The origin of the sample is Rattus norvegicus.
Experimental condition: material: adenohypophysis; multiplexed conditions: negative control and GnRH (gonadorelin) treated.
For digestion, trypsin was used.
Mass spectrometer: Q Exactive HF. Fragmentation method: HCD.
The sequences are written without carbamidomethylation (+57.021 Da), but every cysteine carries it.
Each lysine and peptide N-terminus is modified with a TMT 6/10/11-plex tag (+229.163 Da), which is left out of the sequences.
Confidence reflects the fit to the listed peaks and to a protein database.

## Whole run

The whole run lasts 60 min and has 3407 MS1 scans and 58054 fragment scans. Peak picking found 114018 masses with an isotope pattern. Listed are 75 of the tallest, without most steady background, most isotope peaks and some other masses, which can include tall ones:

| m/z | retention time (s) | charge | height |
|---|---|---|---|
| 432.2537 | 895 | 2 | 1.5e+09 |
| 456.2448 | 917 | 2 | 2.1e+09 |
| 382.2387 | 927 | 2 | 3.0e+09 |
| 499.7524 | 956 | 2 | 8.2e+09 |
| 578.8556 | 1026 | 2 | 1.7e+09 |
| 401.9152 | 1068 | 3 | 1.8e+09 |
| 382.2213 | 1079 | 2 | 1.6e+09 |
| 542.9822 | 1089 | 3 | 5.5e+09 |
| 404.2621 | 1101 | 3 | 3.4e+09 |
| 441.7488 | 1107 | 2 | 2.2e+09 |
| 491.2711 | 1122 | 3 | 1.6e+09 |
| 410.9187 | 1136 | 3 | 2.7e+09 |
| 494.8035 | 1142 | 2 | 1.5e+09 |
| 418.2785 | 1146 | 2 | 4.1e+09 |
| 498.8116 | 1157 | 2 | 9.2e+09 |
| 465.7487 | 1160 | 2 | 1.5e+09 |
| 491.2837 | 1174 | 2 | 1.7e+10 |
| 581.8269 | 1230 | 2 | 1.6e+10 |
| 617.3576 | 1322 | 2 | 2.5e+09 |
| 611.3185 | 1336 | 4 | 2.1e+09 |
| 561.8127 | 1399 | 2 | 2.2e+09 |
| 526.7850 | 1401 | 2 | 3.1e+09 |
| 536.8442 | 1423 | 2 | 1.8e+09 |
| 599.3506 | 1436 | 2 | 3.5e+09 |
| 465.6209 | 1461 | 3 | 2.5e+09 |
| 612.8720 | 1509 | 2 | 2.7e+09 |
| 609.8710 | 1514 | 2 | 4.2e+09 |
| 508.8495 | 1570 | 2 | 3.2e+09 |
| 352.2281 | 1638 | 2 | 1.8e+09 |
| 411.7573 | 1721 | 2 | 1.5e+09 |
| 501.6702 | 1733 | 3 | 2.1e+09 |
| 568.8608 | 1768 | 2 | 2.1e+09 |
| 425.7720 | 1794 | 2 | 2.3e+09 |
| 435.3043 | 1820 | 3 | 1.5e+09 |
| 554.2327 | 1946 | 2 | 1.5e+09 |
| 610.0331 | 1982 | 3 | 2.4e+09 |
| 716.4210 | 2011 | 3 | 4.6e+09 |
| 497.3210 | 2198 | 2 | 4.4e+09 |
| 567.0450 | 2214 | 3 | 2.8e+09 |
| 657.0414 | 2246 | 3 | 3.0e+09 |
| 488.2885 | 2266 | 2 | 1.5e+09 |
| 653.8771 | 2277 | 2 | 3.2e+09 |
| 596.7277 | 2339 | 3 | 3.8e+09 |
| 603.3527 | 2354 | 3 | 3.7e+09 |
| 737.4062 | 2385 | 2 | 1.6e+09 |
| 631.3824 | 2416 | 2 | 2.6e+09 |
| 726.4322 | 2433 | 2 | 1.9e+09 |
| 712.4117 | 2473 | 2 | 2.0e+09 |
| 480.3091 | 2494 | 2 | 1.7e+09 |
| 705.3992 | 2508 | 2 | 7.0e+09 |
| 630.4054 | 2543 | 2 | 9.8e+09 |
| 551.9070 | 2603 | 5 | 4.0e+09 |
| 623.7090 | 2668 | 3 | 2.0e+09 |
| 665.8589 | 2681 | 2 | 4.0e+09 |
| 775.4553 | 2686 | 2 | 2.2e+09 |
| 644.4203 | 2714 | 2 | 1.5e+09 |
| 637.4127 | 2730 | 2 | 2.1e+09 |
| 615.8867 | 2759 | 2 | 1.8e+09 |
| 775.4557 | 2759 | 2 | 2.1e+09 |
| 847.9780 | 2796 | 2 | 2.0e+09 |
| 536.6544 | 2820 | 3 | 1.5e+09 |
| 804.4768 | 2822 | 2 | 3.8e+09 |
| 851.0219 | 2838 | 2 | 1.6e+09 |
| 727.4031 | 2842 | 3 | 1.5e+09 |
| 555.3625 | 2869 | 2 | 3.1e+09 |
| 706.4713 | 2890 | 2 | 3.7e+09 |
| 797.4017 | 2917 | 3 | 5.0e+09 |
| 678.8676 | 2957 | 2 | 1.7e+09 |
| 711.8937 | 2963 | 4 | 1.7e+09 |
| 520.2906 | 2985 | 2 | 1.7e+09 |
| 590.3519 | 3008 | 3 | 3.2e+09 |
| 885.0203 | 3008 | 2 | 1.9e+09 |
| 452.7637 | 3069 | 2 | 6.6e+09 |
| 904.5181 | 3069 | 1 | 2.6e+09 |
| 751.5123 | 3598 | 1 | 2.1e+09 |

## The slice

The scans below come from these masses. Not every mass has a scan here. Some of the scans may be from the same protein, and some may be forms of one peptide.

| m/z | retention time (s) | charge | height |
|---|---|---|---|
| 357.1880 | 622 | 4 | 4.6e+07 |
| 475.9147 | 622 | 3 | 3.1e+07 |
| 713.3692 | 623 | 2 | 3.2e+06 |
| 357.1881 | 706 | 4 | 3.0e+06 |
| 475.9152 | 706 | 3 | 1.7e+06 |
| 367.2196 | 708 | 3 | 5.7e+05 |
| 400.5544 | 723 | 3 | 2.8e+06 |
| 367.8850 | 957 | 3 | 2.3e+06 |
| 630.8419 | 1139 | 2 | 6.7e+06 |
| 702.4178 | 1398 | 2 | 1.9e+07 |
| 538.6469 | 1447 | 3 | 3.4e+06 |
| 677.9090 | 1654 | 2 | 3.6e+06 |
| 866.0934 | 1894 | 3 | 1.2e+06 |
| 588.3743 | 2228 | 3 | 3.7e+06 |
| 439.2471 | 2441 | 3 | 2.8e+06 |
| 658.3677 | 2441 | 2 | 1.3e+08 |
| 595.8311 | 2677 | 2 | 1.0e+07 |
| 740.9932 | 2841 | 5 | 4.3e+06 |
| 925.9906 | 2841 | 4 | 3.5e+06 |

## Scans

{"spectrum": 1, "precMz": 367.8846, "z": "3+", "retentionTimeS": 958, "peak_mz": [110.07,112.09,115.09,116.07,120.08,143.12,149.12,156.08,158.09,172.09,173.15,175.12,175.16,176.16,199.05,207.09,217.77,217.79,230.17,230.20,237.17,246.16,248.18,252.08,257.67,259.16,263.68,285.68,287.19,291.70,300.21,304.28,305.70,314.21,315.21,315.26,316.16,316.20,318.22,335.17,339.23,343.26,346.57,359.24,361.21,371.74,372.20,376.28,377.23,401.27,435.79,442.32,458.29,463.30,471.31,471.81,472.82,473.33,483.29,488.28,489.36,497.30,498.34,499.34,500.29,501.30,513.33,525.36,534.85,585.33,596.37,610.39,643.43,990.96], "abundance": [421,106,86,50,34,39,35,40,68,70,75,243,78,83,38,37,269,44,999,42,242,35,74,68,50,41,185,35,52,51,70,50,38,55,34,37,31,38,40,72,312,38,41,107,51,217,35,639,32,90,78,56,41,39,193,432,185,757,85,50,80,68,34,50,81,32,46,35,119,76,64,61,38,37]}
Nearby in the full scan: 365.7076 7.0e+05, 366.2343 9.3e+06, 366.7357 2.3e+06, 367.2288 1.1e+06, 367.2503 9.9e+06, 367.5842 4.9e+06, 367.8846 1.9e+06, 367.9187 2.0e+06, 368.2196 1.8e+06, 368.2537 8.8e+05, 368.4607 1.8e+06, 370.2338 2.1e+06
Explained peaks: 175.12 is y1+ | 246.16 is y2+ | 359.24 is y3+ | 488.28 is y4+ | 585.33 is y5+ | 361.21 is b1+ | 259.16 is b2++ | 372.20 is b4++ | 158.09 is y1-NH3+ | 500.29 is b2-NH3+ | 112.09 is imm R-NH3 | 230.17 is intact tag
Assignment: MRPEIAR [0.90]

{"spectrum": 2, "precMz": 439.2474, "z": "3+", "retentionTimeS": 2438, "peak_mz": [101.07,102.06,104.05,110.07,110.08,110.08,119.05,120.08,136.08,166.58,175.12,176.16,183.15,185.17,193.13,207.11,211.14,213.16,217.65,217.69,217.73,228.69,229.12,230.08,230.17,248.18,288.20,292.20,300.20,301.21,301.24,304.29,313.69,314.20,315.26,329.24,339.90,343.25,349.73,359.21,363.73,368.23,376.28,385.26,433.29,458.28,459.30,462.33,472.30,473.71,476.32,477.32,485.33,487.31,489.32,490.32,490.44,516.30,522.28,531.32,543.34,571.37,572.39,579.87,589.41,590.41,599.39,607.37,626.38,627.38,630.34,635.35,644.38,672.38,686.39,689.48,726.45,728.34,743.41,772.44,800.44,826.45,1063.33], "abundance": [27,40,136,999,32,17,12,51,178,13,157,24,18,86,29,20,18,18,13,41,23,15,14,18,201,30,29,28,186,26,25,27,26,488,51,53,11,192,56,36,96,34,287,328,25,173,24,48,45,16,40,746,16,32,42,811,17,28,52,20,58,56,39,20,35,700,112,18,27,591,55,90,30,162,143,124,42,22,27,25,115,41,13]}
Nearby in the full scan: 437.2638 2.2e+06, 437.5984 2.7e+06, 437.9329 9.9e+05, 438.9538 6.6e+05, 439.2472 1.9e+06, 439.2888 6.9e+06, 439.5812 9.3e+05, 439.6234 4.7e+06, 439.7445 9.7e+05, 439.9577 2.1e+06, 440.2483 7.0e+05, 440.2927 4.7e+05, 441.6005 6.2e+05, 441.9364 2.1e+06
Explained peaks: 175.12 is y1+ | 288.20 is y2+ | 385.26 is y3+ | 193.13 is y3++ | 516.30 is y4+ | 630.34 is y5+ | 329.24 is b1+ | 458.28 is b2+ | 571.37 is b3+ | 686.39 is b4+ | 800.44 is b5+ | 368.23 is y3-NH3+ | 728.34 is y6-NH3+ | 301.24 is a1+ | 772.44 is a5+ | 102.06 is imm E | 104.05 is imm M | 230.17 is intact tag
Assignment: VELDNMPLR [0.99]

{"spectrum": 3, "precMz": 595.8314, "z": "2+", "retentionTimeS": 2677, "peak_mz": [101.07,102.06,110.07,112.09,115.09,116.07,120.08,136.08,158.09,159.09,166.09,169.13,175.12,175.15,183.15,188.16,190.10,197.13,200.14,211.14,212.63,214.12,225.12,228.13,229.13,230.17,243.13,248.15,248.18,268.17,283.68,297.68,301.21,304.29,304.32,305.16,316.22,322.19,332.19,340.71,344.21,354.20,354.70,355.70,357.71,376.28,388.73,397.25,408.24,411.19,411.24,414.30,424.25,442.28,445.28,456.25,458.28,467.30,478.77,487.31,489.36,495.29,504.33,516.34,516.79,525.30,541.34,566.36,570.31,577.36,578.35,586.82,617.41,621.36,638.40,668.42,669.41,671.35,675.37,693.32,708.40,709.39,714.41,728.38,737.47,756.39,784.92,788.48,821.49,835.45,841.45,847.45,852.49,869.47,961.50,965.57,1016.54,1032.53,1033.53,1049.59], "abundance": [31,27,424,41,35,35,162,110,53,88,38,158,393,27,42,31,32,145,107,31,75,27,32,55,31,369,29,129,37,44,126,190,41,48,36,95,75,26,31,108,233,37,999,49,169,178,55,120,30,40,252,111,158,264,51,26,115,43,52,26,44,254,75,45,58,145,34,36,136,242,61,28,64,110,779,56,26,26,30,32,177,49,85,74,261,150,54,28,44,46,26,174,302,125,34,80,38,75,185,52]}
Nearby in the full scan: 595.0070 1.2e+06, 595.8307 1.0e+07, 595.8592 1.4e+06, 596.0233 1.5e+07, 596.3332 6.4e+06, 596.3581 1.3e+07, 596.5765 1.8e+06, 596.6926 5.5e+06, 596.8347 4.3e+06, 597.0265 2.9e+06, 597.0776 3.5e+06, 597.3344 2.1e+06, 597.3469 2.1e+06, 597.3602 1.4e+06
Explained peaks: 175.12 is y1+ | 322.19 is y2+ | 621.36 is y4+ | 847.45 is y6+ | 344.21 is b1+ | 570.31 is b3+ | 756.39 is b4+ | 869.47 is b5+ | 1016.54 is b6+ | 158.09 is y1-NH3+ | 305.16 is y2-NH3+ | 316.22 is a1+ | 586.82 is p-H2O++ | 102.06 is imm E | 112.09 is imm R-NH3 | 120.08 is imm F | 159.09 is imm W | 230.17 is intact tag
Assignment: NPEWLFR [0.95]
Probable co-eluting peptide: GHAVNLLDVPVPVAR/3 at m/z 596.02, with 424.25 is b2+ | 442.28 is y4+ | 495.29 is b3+ | 541.34 is y5+ | 638.40 is y6+ | 708.40 is b5+ | 737.47 is y7+ | 821.49 is b6+ | 852.49 is y8+ | 965.57 is y9+ | 1049.59 is b8+

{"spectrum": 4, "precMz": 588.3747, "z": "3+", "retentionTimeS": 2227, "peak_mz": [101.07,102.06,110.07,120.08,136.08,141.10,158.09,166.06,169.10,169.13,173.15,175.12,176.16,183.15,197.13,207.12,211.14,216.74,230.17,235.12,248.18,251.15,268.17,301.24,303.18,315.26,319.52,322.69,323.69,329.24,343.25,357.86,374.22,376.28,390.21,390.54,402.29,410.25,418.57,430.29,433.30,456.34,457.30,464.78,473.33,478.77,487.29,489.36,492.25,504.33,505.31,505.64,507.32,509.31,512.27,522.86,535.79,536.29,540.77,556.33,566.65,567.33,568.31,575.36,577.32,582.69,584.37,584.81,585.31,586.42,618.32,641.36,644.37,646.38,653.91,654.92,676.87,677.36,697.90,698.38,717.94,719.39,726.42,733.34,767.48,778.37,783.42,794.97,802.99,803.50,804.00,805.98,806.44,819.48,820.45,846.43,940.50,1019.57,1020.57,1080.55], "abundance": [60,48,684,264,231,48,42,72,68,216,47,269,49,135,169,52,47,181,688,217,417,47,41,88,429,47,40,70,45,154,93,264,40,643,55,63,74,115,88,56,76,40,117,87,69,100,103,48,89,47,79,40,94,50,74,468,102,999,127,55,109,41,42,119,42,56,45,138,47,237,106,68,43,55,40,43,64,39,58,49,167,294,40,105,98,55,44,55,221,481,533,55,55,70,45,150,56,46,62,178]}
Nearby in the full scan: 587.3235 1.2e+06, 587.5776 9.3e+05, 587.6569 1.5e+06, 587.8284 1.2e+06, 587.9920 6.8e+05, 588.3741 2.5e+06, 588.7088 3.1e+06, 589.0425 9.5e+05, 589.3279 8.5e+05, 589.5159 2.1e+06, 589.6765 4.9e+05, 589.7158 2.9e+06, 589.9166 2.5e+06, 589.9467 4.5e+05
Explained peaks: 376.28 is y1+ | 489.36 is y2+ | 586.42 is y3+ | 522.86 is y5++ | 653.91 is y7++ | 717.94 is y8++ | 329.24 is b1+ | 457.30 is b2+ | 719.39 is b4+ | 820.45 is b5+ | 301.24 is a1+ | 582.69 is p-NH3+++ | 101.07 is imm Q | 120.08 is imm F | 230.17 is intact tag
Assignment: VQFDTKPLK [0.99]

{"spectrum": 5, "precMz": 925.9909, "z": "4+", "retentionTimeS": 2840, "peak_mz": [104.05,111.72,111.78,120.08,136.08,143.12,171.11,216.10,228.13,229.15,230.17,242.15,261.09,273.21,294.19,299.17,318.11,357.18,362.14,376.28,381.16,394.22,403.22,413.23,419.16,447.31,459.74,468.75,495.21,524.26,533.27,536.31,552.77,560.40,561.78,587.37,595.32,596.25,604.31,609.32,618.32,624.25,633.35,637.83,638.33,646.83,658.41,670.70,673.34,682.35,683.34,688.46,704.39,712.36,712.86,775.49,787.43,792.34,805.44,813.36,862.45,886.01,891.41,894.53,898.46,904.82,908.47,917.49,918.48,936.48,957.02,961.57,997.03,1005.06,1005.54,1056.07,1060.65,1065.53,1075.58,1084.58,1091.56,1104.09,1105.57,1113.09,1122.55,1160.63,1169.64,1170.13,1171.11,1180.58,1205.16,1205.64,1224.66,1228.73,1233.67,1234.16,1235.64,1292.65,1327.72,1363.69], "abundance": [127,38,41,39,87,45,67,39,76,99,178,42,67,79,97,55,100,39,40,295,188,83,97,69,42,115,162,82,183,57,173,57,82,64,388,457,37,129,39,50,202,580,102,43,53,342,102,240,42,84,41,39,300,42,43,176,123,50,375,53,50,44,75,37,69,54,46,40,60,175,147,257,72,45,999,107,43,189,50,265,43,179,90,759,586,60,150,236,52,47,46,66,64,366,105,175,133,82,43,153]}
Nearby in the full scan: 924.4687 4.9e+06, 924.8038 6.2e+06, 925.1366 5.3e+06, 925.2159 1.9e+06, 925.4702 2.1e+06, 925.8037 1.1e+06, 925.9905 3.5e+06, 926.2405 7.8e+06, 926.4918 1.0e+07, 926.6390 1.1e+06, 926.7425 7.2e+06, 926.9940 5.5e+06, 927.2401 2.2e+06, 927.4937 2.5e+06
Explained peaks: 376.28 is y1+ | 587.37 is y3+ | 294.19 is y3++ | 658.41 is y4+ | 1005.54 is y7+ | 1327.72 is y11+ | 957.02 is y16++ | 670.70 is y17+++ | 1056.07 is y18++ | 1084.58 is y19++ | 1113.09 is y20++ | 1169.64 is y21++ | 1205.16 is y22++ | 1233.67 is y23++ | 633.35 is b4+ | 704.39 is b5+ | 805.44 is b6+ | 936.48 is b7+ | 1065.53 is b8+ | 1122.55 is b9+ | 1235.64 is b10+ | 1292.65 is b11+ | 1363.69 is b12+ | 917.49 is y6-NH3+ | 997.03 is y17-NH3++ | 1075.58 is y19-H2O++ | 1104.09 is y20-H2O++ | 1160.63 is y21-H2O++ | 1224.66 is y23-H2O++ | 787.43 is b6-H2O+ | 918.48 is b7-H2O+ | 143.12 is int. GI-CO | 171.11 is int. GI | 216.10 is int. GGT | 228.13 is int. GIG | 242.15 is int. IGA | 261.09 is int. ME | 299.17 is int. GIGA | 318.11 is int. MEG | 357.18 is int. EGIG | 362.14 is int. TME | 419.16 is int. TMEG | 104.05 is imm M | 120.08 is imm F | 230.17 is intact tag | 1170.13 is y21++ isotope | 1234.16 is y23++ isotope
Assignment: FGQAATMEGIGAIGGTPPAFNRPAPGAEFAPNK [0.99]

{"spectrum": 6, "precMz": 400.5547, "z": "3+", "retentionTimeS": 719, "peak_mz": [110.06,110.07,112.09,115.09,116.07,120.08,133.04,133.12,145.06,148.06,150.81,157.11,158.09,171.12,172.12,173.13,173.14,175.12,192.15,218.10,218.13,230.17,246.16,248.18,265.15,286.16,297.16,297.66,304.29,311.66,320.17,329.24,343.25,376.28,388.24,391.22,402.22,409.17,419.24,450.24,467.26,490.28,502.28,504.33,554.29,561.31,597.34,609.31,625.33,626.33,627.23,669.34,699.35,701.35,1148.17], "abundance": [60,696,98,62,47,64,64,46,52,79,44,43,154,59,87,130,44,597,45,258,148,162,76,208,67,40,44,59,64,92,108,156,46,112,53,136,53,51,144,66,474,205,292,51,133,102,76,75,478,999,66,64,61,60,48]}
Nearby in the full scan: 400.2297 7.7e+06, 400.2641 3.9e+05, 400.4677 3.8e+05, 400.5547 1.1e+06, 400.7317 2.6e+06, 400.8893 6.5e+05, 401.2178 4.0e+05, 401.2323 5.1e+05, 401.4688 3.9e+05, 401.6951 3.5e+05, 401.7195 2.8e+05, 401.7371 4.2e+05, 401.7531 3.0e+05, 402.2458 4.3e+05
Explained peaks: 175.12 is y1+ | 419.24 is y3+ | 490.28 is y4+ | 561.31 is y5+ | 388.24 is b2+ | 502.28 is b3+ | 320.17 is b4++ | 157.11 is y1-H2O+ | 158.09 is y1-NH3+ | 311.66 is b4-NH3++ | 110.07 is imm H | 112.09 is imm R-NH3 | 120.08 is imm F | 230.17 is intact tag
Assignment: ASNHAAPFR [0.85]; else other [0.15]

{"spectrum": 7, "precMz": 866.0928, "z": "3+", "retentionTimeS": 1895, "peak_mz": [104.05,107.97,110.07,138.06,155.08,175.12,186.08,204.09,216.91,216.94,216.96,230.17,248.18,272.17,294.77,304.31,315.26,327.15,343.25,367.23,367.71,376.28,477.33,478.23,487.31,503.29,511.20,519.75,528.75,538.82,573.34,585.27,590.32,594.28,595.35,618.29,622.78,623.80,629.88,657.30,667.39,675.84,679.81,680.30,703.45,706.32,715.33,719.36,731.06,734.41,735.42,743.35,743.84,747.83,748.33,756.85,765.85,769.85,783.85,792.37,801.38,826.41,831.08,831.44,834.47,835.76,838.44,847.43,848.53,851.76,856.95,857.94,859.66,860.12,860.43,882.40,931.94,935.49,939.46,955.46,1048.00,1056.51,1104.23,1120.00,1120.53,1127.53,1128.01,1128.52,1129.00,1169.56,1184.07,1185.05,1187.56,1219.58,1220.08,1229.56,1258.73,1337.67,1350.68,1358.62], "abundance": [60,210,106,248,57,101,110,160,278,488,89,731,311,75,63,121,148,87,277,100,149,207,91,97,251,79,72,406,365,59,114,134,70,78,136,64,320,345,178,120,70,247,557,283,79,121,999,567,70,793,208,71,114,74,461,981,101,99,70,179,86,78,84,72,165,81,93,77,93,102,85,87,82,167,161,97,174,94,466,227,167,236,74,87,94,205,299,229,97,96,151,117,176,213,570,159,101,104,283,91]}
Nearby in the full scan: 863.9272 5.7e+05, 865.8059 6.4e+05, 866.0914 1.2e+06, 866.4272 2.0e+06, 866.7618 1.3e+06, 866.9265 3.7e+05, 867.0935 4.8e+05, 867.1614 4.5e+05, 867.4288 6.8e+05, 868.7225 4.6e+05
Explained peaks: 376.28 is y1+ | 477.33 is y2+ | 734.41 is y4+ | 367.71 is y4++ | 1350.68 is y9+ | 675.84 is y9++ | 939.46 is y13++ | 1127.53 is y16++ | 343.25 is b1+ | 503.29 is b2+ | 590.32 is b3+ | 719.36 is b4+ | 623.80 is b8++ | 882.40 is b12++ | 931.94 is b13++ | 1229.56 is b8-NH3+ | 792.37 is b11-NH3++ | 315.26 is a1+ | 230.17 is intact tag
Assignment: LCSEPCNRPPCYVPCTK [0.99]

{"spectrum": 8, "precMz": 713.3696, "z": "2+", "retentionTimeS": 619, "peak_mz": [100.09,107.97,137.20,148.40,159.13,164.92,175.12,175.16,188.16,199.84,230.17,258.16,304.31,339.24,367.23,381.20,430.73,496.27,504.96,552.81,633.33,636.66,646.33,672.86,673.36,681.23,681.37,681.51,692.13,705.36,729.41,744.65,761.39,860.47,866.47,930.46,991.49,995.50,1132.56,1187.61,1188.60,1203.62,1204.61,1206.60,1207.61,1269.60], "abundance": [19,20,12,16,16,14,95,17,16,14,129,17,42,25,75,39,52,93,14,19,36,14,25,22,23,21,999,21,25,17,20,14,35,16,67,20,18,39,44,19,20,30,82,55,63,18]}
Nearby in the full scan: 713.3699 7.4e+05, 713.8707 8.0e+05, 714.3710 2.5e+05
Explained peaks: 175.12 is y1+ | 930.46 is y7+ | 367.23 is b1+ | 496.27 is b2+ | 633.33 is b3+ | 761.39 is b4+ | 381.20 is b4++ | 860.47 is b5+ | 430.73 is b5++ | 991.49 is b6+ | 258.16 is y2-CH4SO+ | 729.41 is y6-CH4SO+ | 866.47 is y7-CH4SO+ | 995.50 is y8-CH4SO+ | 339.24 is a1+ | 681.37 is p-CH4SO++ | 230.17 is intact tag
Assignment: HEHQVMLM[+15.9949]R [0.90]; else HEHQVM[+15.9949]LMR [0.10]
Positional isomers that this scan does not fully resolve.

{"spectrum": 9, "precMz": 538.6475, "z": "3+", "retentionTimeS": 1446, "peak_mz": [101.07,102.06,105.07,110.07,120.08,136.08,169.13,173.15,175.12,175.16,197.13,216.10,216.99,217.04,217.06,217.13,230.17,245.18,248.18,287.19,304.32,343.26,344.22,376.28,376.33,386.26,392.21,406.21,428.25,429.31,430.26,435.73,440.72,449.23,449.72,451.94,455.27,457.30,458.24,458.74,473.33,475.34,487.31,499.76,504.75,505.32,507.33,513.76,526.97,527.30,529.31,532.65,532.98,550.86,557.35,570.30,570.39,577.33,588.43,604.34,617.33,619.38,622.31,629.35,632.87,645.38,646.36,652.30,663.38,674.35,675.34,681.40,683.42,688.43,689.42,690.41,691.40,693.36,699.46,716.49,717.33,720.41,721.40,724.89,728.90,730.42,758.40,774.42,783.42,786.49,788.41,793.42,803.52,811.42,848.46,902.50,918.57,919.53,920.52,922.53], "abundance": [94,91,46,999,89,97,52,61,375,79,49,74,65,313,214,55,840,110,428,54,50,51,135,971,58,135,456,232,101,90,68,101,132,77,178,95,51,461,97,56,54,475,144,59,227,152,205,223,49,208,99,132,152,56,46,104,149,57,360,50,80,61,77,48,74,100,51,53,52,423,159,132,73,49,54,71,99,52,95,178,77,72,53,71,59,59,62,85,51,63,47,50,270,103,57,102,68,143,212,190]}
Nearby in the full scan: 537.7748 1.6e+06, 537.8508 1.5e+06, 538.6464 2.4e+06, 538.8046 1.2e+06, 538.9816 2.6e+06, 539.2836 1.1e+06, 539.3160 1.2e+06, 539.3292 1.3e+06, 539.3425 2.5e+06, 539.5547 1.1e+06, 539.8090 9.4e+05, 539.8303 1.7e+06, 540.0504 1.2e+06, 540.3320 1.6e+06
Explained peaks: 376.28 is y1+ | 475.34 is y2+ | 588.43 is y3+ | 716.49 is y4+ | 803.52 is y5+ | 343.26 is b1+ | 457.30 is b2+ | 617.33 is b3+ | 674.35 is b4+ | 811.42 is b5+ | 406.21 is b5++ | 449.72 is b6++ | 513.76 is b7++ | 570.30 is b8++ | 699.46 is y4-NH3+ | 786.49 is y5-NH3+ | 440.72 is b6-H2O++ | 504.75 is b7-H2O++ | 429.31 is a2+ | 646.36 is a4+ | 532.65 is p-H2O+++ | 532.98 is p-NH3+++ | 216.10 is int. SQ | 101.07 is imm Q | 110.07 is imm H | 230.17 is intact tag
Assignment: LNCGHSQLVK [0.99]

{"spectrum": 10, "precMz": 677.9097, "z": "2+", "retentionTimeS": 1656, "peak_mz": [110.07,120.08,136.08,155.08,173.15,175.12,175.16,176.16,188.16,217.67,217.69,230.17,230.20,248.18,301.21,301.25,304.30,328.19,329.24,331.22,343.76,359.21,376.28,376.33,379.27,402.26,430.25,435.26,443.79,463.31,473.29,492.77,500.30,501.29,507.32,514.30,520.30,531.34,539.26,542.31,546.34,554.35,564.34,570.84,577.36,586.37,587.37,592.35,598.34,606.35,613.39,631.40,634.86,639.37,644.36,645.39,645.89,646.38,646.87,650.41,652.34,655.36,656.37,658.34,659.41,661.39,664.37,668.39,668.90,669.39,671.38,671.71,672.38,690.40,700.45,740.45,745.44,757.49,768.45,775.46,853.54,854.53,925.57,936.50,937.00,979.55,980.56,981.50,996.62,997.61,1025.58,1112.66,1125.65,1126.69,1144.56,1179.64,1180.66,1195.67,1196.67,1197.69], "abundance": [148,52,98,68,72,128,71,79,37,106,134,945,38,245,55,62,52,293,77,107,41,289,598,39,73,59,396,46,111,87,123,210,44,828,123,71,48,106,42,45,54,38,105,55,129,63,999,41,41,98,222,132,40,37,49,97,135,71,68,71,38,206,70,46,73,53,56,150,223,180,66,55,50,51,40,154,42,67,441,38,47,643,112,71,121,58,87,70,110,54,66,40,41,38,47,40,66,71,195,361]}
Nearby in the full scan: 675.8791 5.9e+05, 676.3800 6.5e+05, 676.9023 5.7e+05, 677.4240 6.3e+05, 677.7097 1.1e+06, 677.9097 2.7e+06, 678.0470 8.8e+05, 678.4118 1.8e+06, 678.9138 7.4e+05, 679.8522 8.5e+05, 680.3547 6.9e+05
Explained peaks: 376.28 is y1+ | 587.37 is y3+ | 700.45 is y4+ | 757.49 is y5+ | 854.53 is y6+ | 925.57 is y7+ | 996.62 is y8+ | 359.21 is b1+ | 430.25 is b2+ | 501.29 is b3+ | 598.34 is b4+ | 655.36 is b5+ | 768.45 is b6+ | 979.55 is b8+ | 740.45 is y5-NH3+ | 331.22 is a1+ | 402.26 is a2+ | 473.29 is a3+ | 668.90 is p-H2O++ | 669.39 is p-NH3++ | 155.08 is int. PG | 230.17 is intact tag
Assignment: EAAPGIPNK [0.99]

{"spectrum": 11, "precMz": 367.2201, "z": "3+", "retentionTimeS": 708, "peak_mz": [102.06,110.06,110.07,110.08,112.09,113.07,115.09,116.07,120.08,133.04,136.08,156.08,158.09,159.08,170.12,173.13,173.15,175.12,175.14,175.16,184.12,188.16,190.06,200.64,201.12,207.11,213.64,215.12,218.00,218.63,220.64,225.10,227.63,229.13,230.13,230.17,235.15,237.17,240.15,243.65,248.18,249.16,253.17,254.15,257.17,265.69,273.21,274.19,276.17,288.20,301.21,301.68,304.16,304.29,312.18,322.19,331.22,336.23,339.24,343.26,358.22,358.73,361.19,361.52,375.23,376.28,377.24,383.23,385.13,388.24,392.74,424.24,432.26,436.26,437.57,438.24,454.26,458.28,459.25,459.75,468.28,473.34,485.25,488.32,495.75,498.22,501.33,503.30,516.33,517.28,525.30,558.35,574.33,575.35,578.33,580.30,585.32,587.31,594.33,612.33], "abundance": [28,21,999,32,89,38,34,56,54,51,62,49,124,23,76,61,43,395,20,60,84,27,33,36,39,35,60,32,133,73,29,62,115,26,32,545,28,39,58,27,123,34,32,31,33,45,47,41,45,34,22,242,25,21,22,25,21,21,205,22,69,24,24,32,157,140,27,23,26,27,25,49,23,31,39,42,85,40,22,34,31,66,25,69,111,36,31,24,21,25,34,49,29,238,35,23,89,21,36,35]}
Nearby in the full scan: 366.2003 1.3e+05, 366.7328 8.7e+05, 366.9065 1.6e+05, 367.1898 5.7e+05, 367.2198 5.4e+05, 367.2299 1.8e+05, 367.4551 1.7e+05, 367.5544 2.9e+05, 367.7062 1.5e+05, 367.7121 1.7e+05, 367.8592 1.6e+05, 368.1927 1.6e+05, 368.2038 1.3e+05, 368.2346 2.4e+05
Explained peaks: 175.12 is y1+ | 274.19 is y2+ | 375.23 is y3+ | 488.32 is y4+ | 575.35 is y5+ | 184.12 is b1++ | 454.26 is b2+ | 227.63 is b2++ | 525.30 is b3+ | 612.33 is b4+ | 158.09 is y1-NH3+ | 436.26 is b2-H2O+ | 218.63 is b2-H2O++ | 254.15 is b3-H2O++ | 594.33 is b4-H2O+ | 339.24 is a1+ | 110.07 is imm H | 112.09 is imm R-NH3 | 230.17 is intact tag
Assignment: HSASLTVR [0.99]

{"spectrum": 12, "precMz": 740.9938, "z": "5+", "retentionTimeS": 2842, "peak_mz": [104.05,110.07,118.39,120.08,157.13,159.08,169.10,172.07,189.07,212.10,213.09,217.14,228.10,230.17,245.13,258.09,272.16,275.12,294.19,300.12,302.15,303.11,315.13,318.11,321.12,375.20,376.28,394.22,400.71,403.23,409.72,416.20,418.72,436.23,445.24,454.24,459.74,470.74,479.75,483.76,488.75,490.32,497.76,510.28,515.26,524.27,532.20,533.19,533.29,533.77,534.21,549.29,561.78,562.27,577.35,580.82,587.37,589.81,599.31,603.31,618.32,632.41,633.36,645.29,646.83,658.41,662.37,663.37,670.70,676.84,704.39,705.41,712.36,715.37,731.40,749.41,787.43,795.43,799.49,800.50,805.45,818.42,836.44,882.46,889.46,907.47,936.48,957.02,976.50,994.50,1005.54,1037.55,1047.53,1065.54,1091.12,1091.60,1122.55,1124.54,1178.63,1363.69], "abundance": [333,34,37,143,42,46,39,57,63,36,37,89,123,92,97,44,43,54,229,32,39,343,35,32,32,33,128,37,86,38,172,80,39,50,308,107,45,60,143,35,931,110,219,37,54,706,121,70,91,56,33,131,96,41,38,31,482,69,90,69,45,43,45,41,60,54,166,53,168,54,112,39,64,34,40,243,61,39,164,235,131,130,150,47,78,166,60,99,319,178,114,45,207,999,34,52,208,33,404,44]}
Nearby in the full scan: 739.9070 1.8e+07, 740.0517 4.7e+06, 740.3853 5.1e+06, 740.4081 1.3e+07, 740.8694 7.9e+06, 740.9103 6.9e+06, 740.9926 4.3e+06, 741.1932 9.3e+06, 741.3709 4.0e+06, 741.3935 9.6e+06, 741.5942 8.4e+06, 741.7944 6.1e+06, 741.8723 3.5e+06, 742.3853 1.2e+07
Same neutral mass as scan 5, at another charge and at about the same time. Recurring here: scan 5's b12+, y1+, y3+, y3++, y4+, y7+, y16++ and y17+++.
Explained peaks: 376.28 is y1+ | 490.32 is y2+ | 587.37 is y3+ | 294.19 is y3++ | 658.41 is y4+ | 1005.54 is y7+ | 957.02 is y16++ | 670.70 is y17+++ | 633.36 is b4+ | 704.39 is b5+ | 805.45 is b6+ | 936.48 is b7+ | 1122.55 is b9+ | 1363.69 is b12+ | 787.43 is b6-H2O+ | 318.11 is int. MEG | 104.05 is imm M | 120.08 is imm F | 230.17 is intact tag
Assignment: FGQAATMEGIGAIGGTPPAFNRPAPGAEFAPNK [0.90]

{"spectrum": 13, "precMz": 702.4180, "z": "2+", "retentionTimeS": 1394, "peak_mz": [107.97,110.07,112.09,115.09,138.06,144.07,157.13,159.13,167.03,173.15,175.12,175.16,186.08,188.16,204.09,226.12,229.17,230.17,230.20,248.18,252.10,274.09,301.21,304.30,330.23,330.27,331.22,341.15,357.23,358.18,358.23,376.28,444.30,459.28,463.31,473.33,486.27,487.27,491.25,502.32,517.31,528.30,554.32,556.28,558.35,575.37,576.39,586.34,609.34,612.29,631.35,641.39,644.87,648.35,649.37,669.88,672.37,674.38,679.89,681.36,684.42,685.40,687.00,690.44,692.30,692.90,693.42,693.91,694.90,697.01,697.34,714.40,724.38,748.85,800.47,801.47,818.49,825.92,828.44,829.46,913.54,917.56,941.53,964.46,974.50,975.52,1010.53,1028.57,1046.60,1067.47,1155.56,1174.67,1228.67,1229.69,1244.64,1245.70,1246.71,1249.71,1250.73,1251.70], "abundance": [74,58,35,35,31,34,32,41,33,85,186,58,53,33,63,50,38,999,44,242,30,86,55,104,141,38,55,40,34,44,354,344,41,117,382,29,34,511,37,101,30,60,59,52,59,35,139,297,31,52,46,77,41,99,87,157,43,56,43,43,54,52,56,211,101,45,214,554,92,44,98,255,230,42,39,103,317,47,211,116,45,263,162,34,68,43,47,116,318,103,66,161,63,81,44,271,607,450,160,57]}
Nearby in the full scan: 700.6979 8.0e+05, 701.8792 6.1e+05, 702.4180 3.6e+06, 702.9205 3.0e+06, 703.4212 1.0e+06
Explained peaks: 376.28 is y1+ | 463.31 is y2+ | 576.39 is y3+ | 690.44 is y4+ | 818.49 is y5+ | 917.56 is y6+ | 459.28 is y6++ | 1046.60 is y7+ | 358.23 is b1+ | 487.27 is b2+ | 586.34 is b3+ | 714.40 is b4+ | 828.44 is b5+ | 941.53 is b6+ | 1028.57 is b7+ | 800.47 is y5-H2O+ | 801.47 is y5-NH3+ | 330.23 is a1+ | 558.35 is a3+ | 693.91 is p-NH3++ | 230.17 is intact tag
Assignment: QEVQNLSK [0.99]

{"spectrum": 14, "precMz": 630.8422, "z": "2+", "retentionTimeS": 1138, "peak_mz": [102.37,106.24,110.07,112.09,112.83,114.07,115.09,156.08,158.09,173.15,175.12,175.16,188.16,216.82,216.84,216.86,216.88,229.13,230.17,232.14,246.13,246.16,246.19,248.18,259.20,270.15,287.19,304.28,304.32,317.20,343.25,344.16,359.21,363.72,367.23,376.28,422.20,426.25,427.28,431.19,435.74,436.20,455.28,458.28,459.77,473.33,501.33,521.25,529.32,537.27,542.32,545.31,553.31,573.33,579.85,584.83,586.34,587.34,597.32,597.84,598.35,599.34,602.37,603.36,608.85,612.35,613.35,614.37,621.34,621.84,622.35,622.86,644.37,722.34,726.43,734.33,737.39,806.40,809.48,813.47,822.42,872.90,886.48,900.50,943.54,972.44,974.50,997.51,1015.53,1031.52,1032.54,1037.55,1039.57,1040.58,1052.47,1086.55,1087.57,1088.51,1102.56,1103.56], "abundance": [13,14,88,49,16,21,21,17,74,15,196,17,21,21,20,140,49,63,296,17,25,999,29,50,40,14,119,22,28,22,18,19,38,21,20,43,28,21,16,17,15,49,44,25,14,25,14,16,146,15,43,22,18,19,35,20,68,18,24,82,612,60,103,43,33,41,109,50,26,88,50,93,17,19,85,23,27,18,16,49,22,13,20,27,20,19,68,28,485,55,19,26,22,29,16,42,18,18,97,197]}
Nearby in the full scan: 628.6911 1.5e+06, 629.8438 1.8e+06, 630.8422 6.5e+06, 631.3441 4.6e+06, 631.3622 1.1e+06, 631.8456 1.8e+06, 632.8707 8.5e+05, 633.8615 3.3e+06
Explained peaks: 175.12 is y1+ | 246.16 is y2+ | 806.40 is y8+ | 974.50 is y10+ | 287.19 is b1+ | 455.28 is b3+ | 542.32 is b4+ | 613.35 is b5+ | 726.43 is b6+ | 813.47 is b7+ | 900.50 is b8+ | 1015.53 is b9+ | 1086.55 is b10+ | 158.09 is y1-NH3+ | 229.13 is y2-NH3+ | 344.16 is y3-NH3+ | 431.19 is y4-NH3+ | 997.51 is b9-H2O+ | 259.20 is a1+ | 427.28 is a3+ | 621.84 is p-H2O++ | 112.09 is imm R-NH3 | 230.17 is intact tag
Assignment: GPASALSSDAR [0.99]

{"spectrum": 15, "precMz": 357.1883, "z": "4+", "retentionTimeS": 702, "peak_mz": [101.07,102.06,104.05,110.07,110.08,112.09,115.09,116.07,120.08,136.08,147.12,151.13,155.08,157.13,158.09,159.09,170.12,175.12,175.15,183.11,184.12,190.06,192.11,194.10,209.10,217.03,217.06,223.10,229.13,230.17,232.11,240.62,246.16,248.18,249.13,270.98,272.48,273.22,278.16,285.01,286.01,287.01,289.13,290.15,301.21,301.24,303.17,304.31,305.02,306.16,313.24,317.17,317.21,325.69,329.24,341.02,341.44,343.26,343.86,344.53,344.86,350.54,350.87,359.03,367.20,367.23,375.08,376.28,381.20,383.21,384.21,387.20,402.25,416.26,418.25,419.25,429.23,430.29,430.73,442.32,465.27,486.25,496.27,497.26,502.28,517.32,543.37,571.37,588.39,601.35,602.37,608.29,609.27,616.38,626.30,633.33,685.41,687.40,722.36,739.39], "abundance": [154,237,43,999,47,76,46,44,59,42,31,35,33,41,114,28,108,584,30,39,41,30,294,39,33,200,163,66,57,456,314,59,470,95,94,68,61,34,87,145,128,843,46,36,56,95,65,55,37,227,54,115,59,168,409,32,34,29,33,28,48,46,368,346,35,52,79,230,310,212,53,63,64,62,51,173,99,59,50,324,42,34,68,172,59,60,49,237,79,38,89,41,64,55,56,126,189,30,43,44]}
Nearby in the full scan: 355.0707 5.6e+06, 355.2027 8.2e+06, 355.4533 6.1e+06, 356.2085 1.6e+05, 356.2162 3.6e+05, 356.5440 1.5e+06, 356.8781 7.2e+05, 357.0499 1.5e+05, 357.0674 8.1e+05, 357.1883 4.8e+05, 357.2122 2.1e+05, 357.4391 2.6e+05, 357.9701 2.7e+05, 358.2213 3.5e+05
Same neutral mass as scan 8, at another charge. A modification may sit on another residue here, which would move the fragments between the two sites. Shared peaks include scan 8's b1+, b2+, b3+, b4++, b5++ and y1+.
Explained peaks: 175.12 is y1+ | 306.16 is y2+ | 419.25 is y3+ | 367.23 is b1+ | 184.12 is b1++ | 496.27 is b2+ | 633.33 is b3+ | 317.17 is b3++ | 381.20 is b4++ | 430.73 is b5++ | 626.30 is b8++ | 158.09 is y1-NH3+ | 289.13 is y2-NH3+ | 502.28 is y4-CH4SO+ | 601.35 is y5-CH4SO+ | 101.07 is imm Q | 102.06 is imm E | 104.05 is imm M | 110.07 is imm H | 112.09 is imm R-NH3 | 230.17 is intact tag
Assignment: HEHQVM[+15.9949]LMR [0.99]
Probable co-eluting peptide: VLENHAR/3 at m/z 356.54, with 246.16 is y2+ | 383.21 is y3+ | 442.32 is b2+ | 497.26 is y4+ | 571.37 is b3+ | 685.41 is b4+ | 739.39 is y6+

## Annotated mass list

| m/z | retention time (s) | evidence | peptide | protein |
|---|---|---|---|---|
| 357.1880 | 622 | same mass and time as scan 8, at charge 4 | HEHQVMLM[+15.9949]R (site uncertain) | Nono |
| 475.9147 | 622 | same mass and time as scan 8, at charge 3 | HEHQVMLM[+15.9949]R (site uncertain) | Nono |
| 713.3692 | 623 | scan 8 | HEHQVMLM[+15.9949]R (site uncertain) | Nono |
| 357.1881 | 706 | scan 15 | HEHQVM[+15.9949]LMR | Nono |
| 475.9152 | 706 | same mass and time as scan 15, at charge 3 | HEHQVM[+15.9949]LMR | Nono |
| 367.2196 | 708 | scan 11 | HSASLTVR | Nono |
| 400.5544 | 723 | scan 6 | ASNHAAPFR | Znfx1 |
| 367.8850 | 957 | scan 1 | MRPEIAR | Znfx1 |
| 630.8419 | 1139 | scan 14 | GPASALSSDAR | Arid2 |
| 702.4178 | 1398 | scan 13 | QEVQNLSK | Dpysl3 |
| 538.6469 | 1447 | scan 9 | LNCGHSQLVK | Znfx1 |
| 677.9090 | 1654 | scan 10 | EAAPGIPNK | Arid2 |
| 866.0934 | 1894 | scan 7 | LCSEPCNRPPCYVPCTK | Znfx1 |
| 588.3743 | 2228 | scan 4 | VQFDTKPLK | Znfx1 |
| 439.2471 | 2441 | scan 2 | VELDNMPLR | Nono |
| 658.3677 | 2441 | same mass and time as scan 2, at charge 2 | VELDNMPLR | Nono |
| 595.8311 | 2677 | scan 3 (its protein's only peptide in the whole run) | NPEWLFR | Pomgnt2 (rests on one peptide) |
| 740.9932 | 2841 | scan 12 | FGQAATMEGIGAIGGTPPAFNRPAPGAEFAPNK | Nono |
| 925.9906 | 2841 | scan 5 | FGQAATMEGIGAIGGTPPAFNRPAPGAEFAPNK | Nono |

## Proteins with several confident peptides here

- Scans 1, 4, 6, 7 and 9: 5 peptides of NFX1-type zinc finger-containing protein 1 (Znfx1, Q7TP99). These scans cover residues 161-169, 534-542, 1179-1185, 1510-1519 and 1629-1645 of its 2018 residues.
- Scans 2, 5, 8, 11, 12 and 15: 4 peptides of Non-POU domain-containing octamer-binding protein (Nono, Q5FVM4). These scans cover residues 132-140, 151-158, 310-318 and 440-472 of its 476 residues.
- Scans 10 and 14: 2 peptides of AT-rich interactive domain-containing protein 2 (Arid2, D3ZJU0). These scans cover residues 1486-1496 and 1517-1525 of its 1826 residues.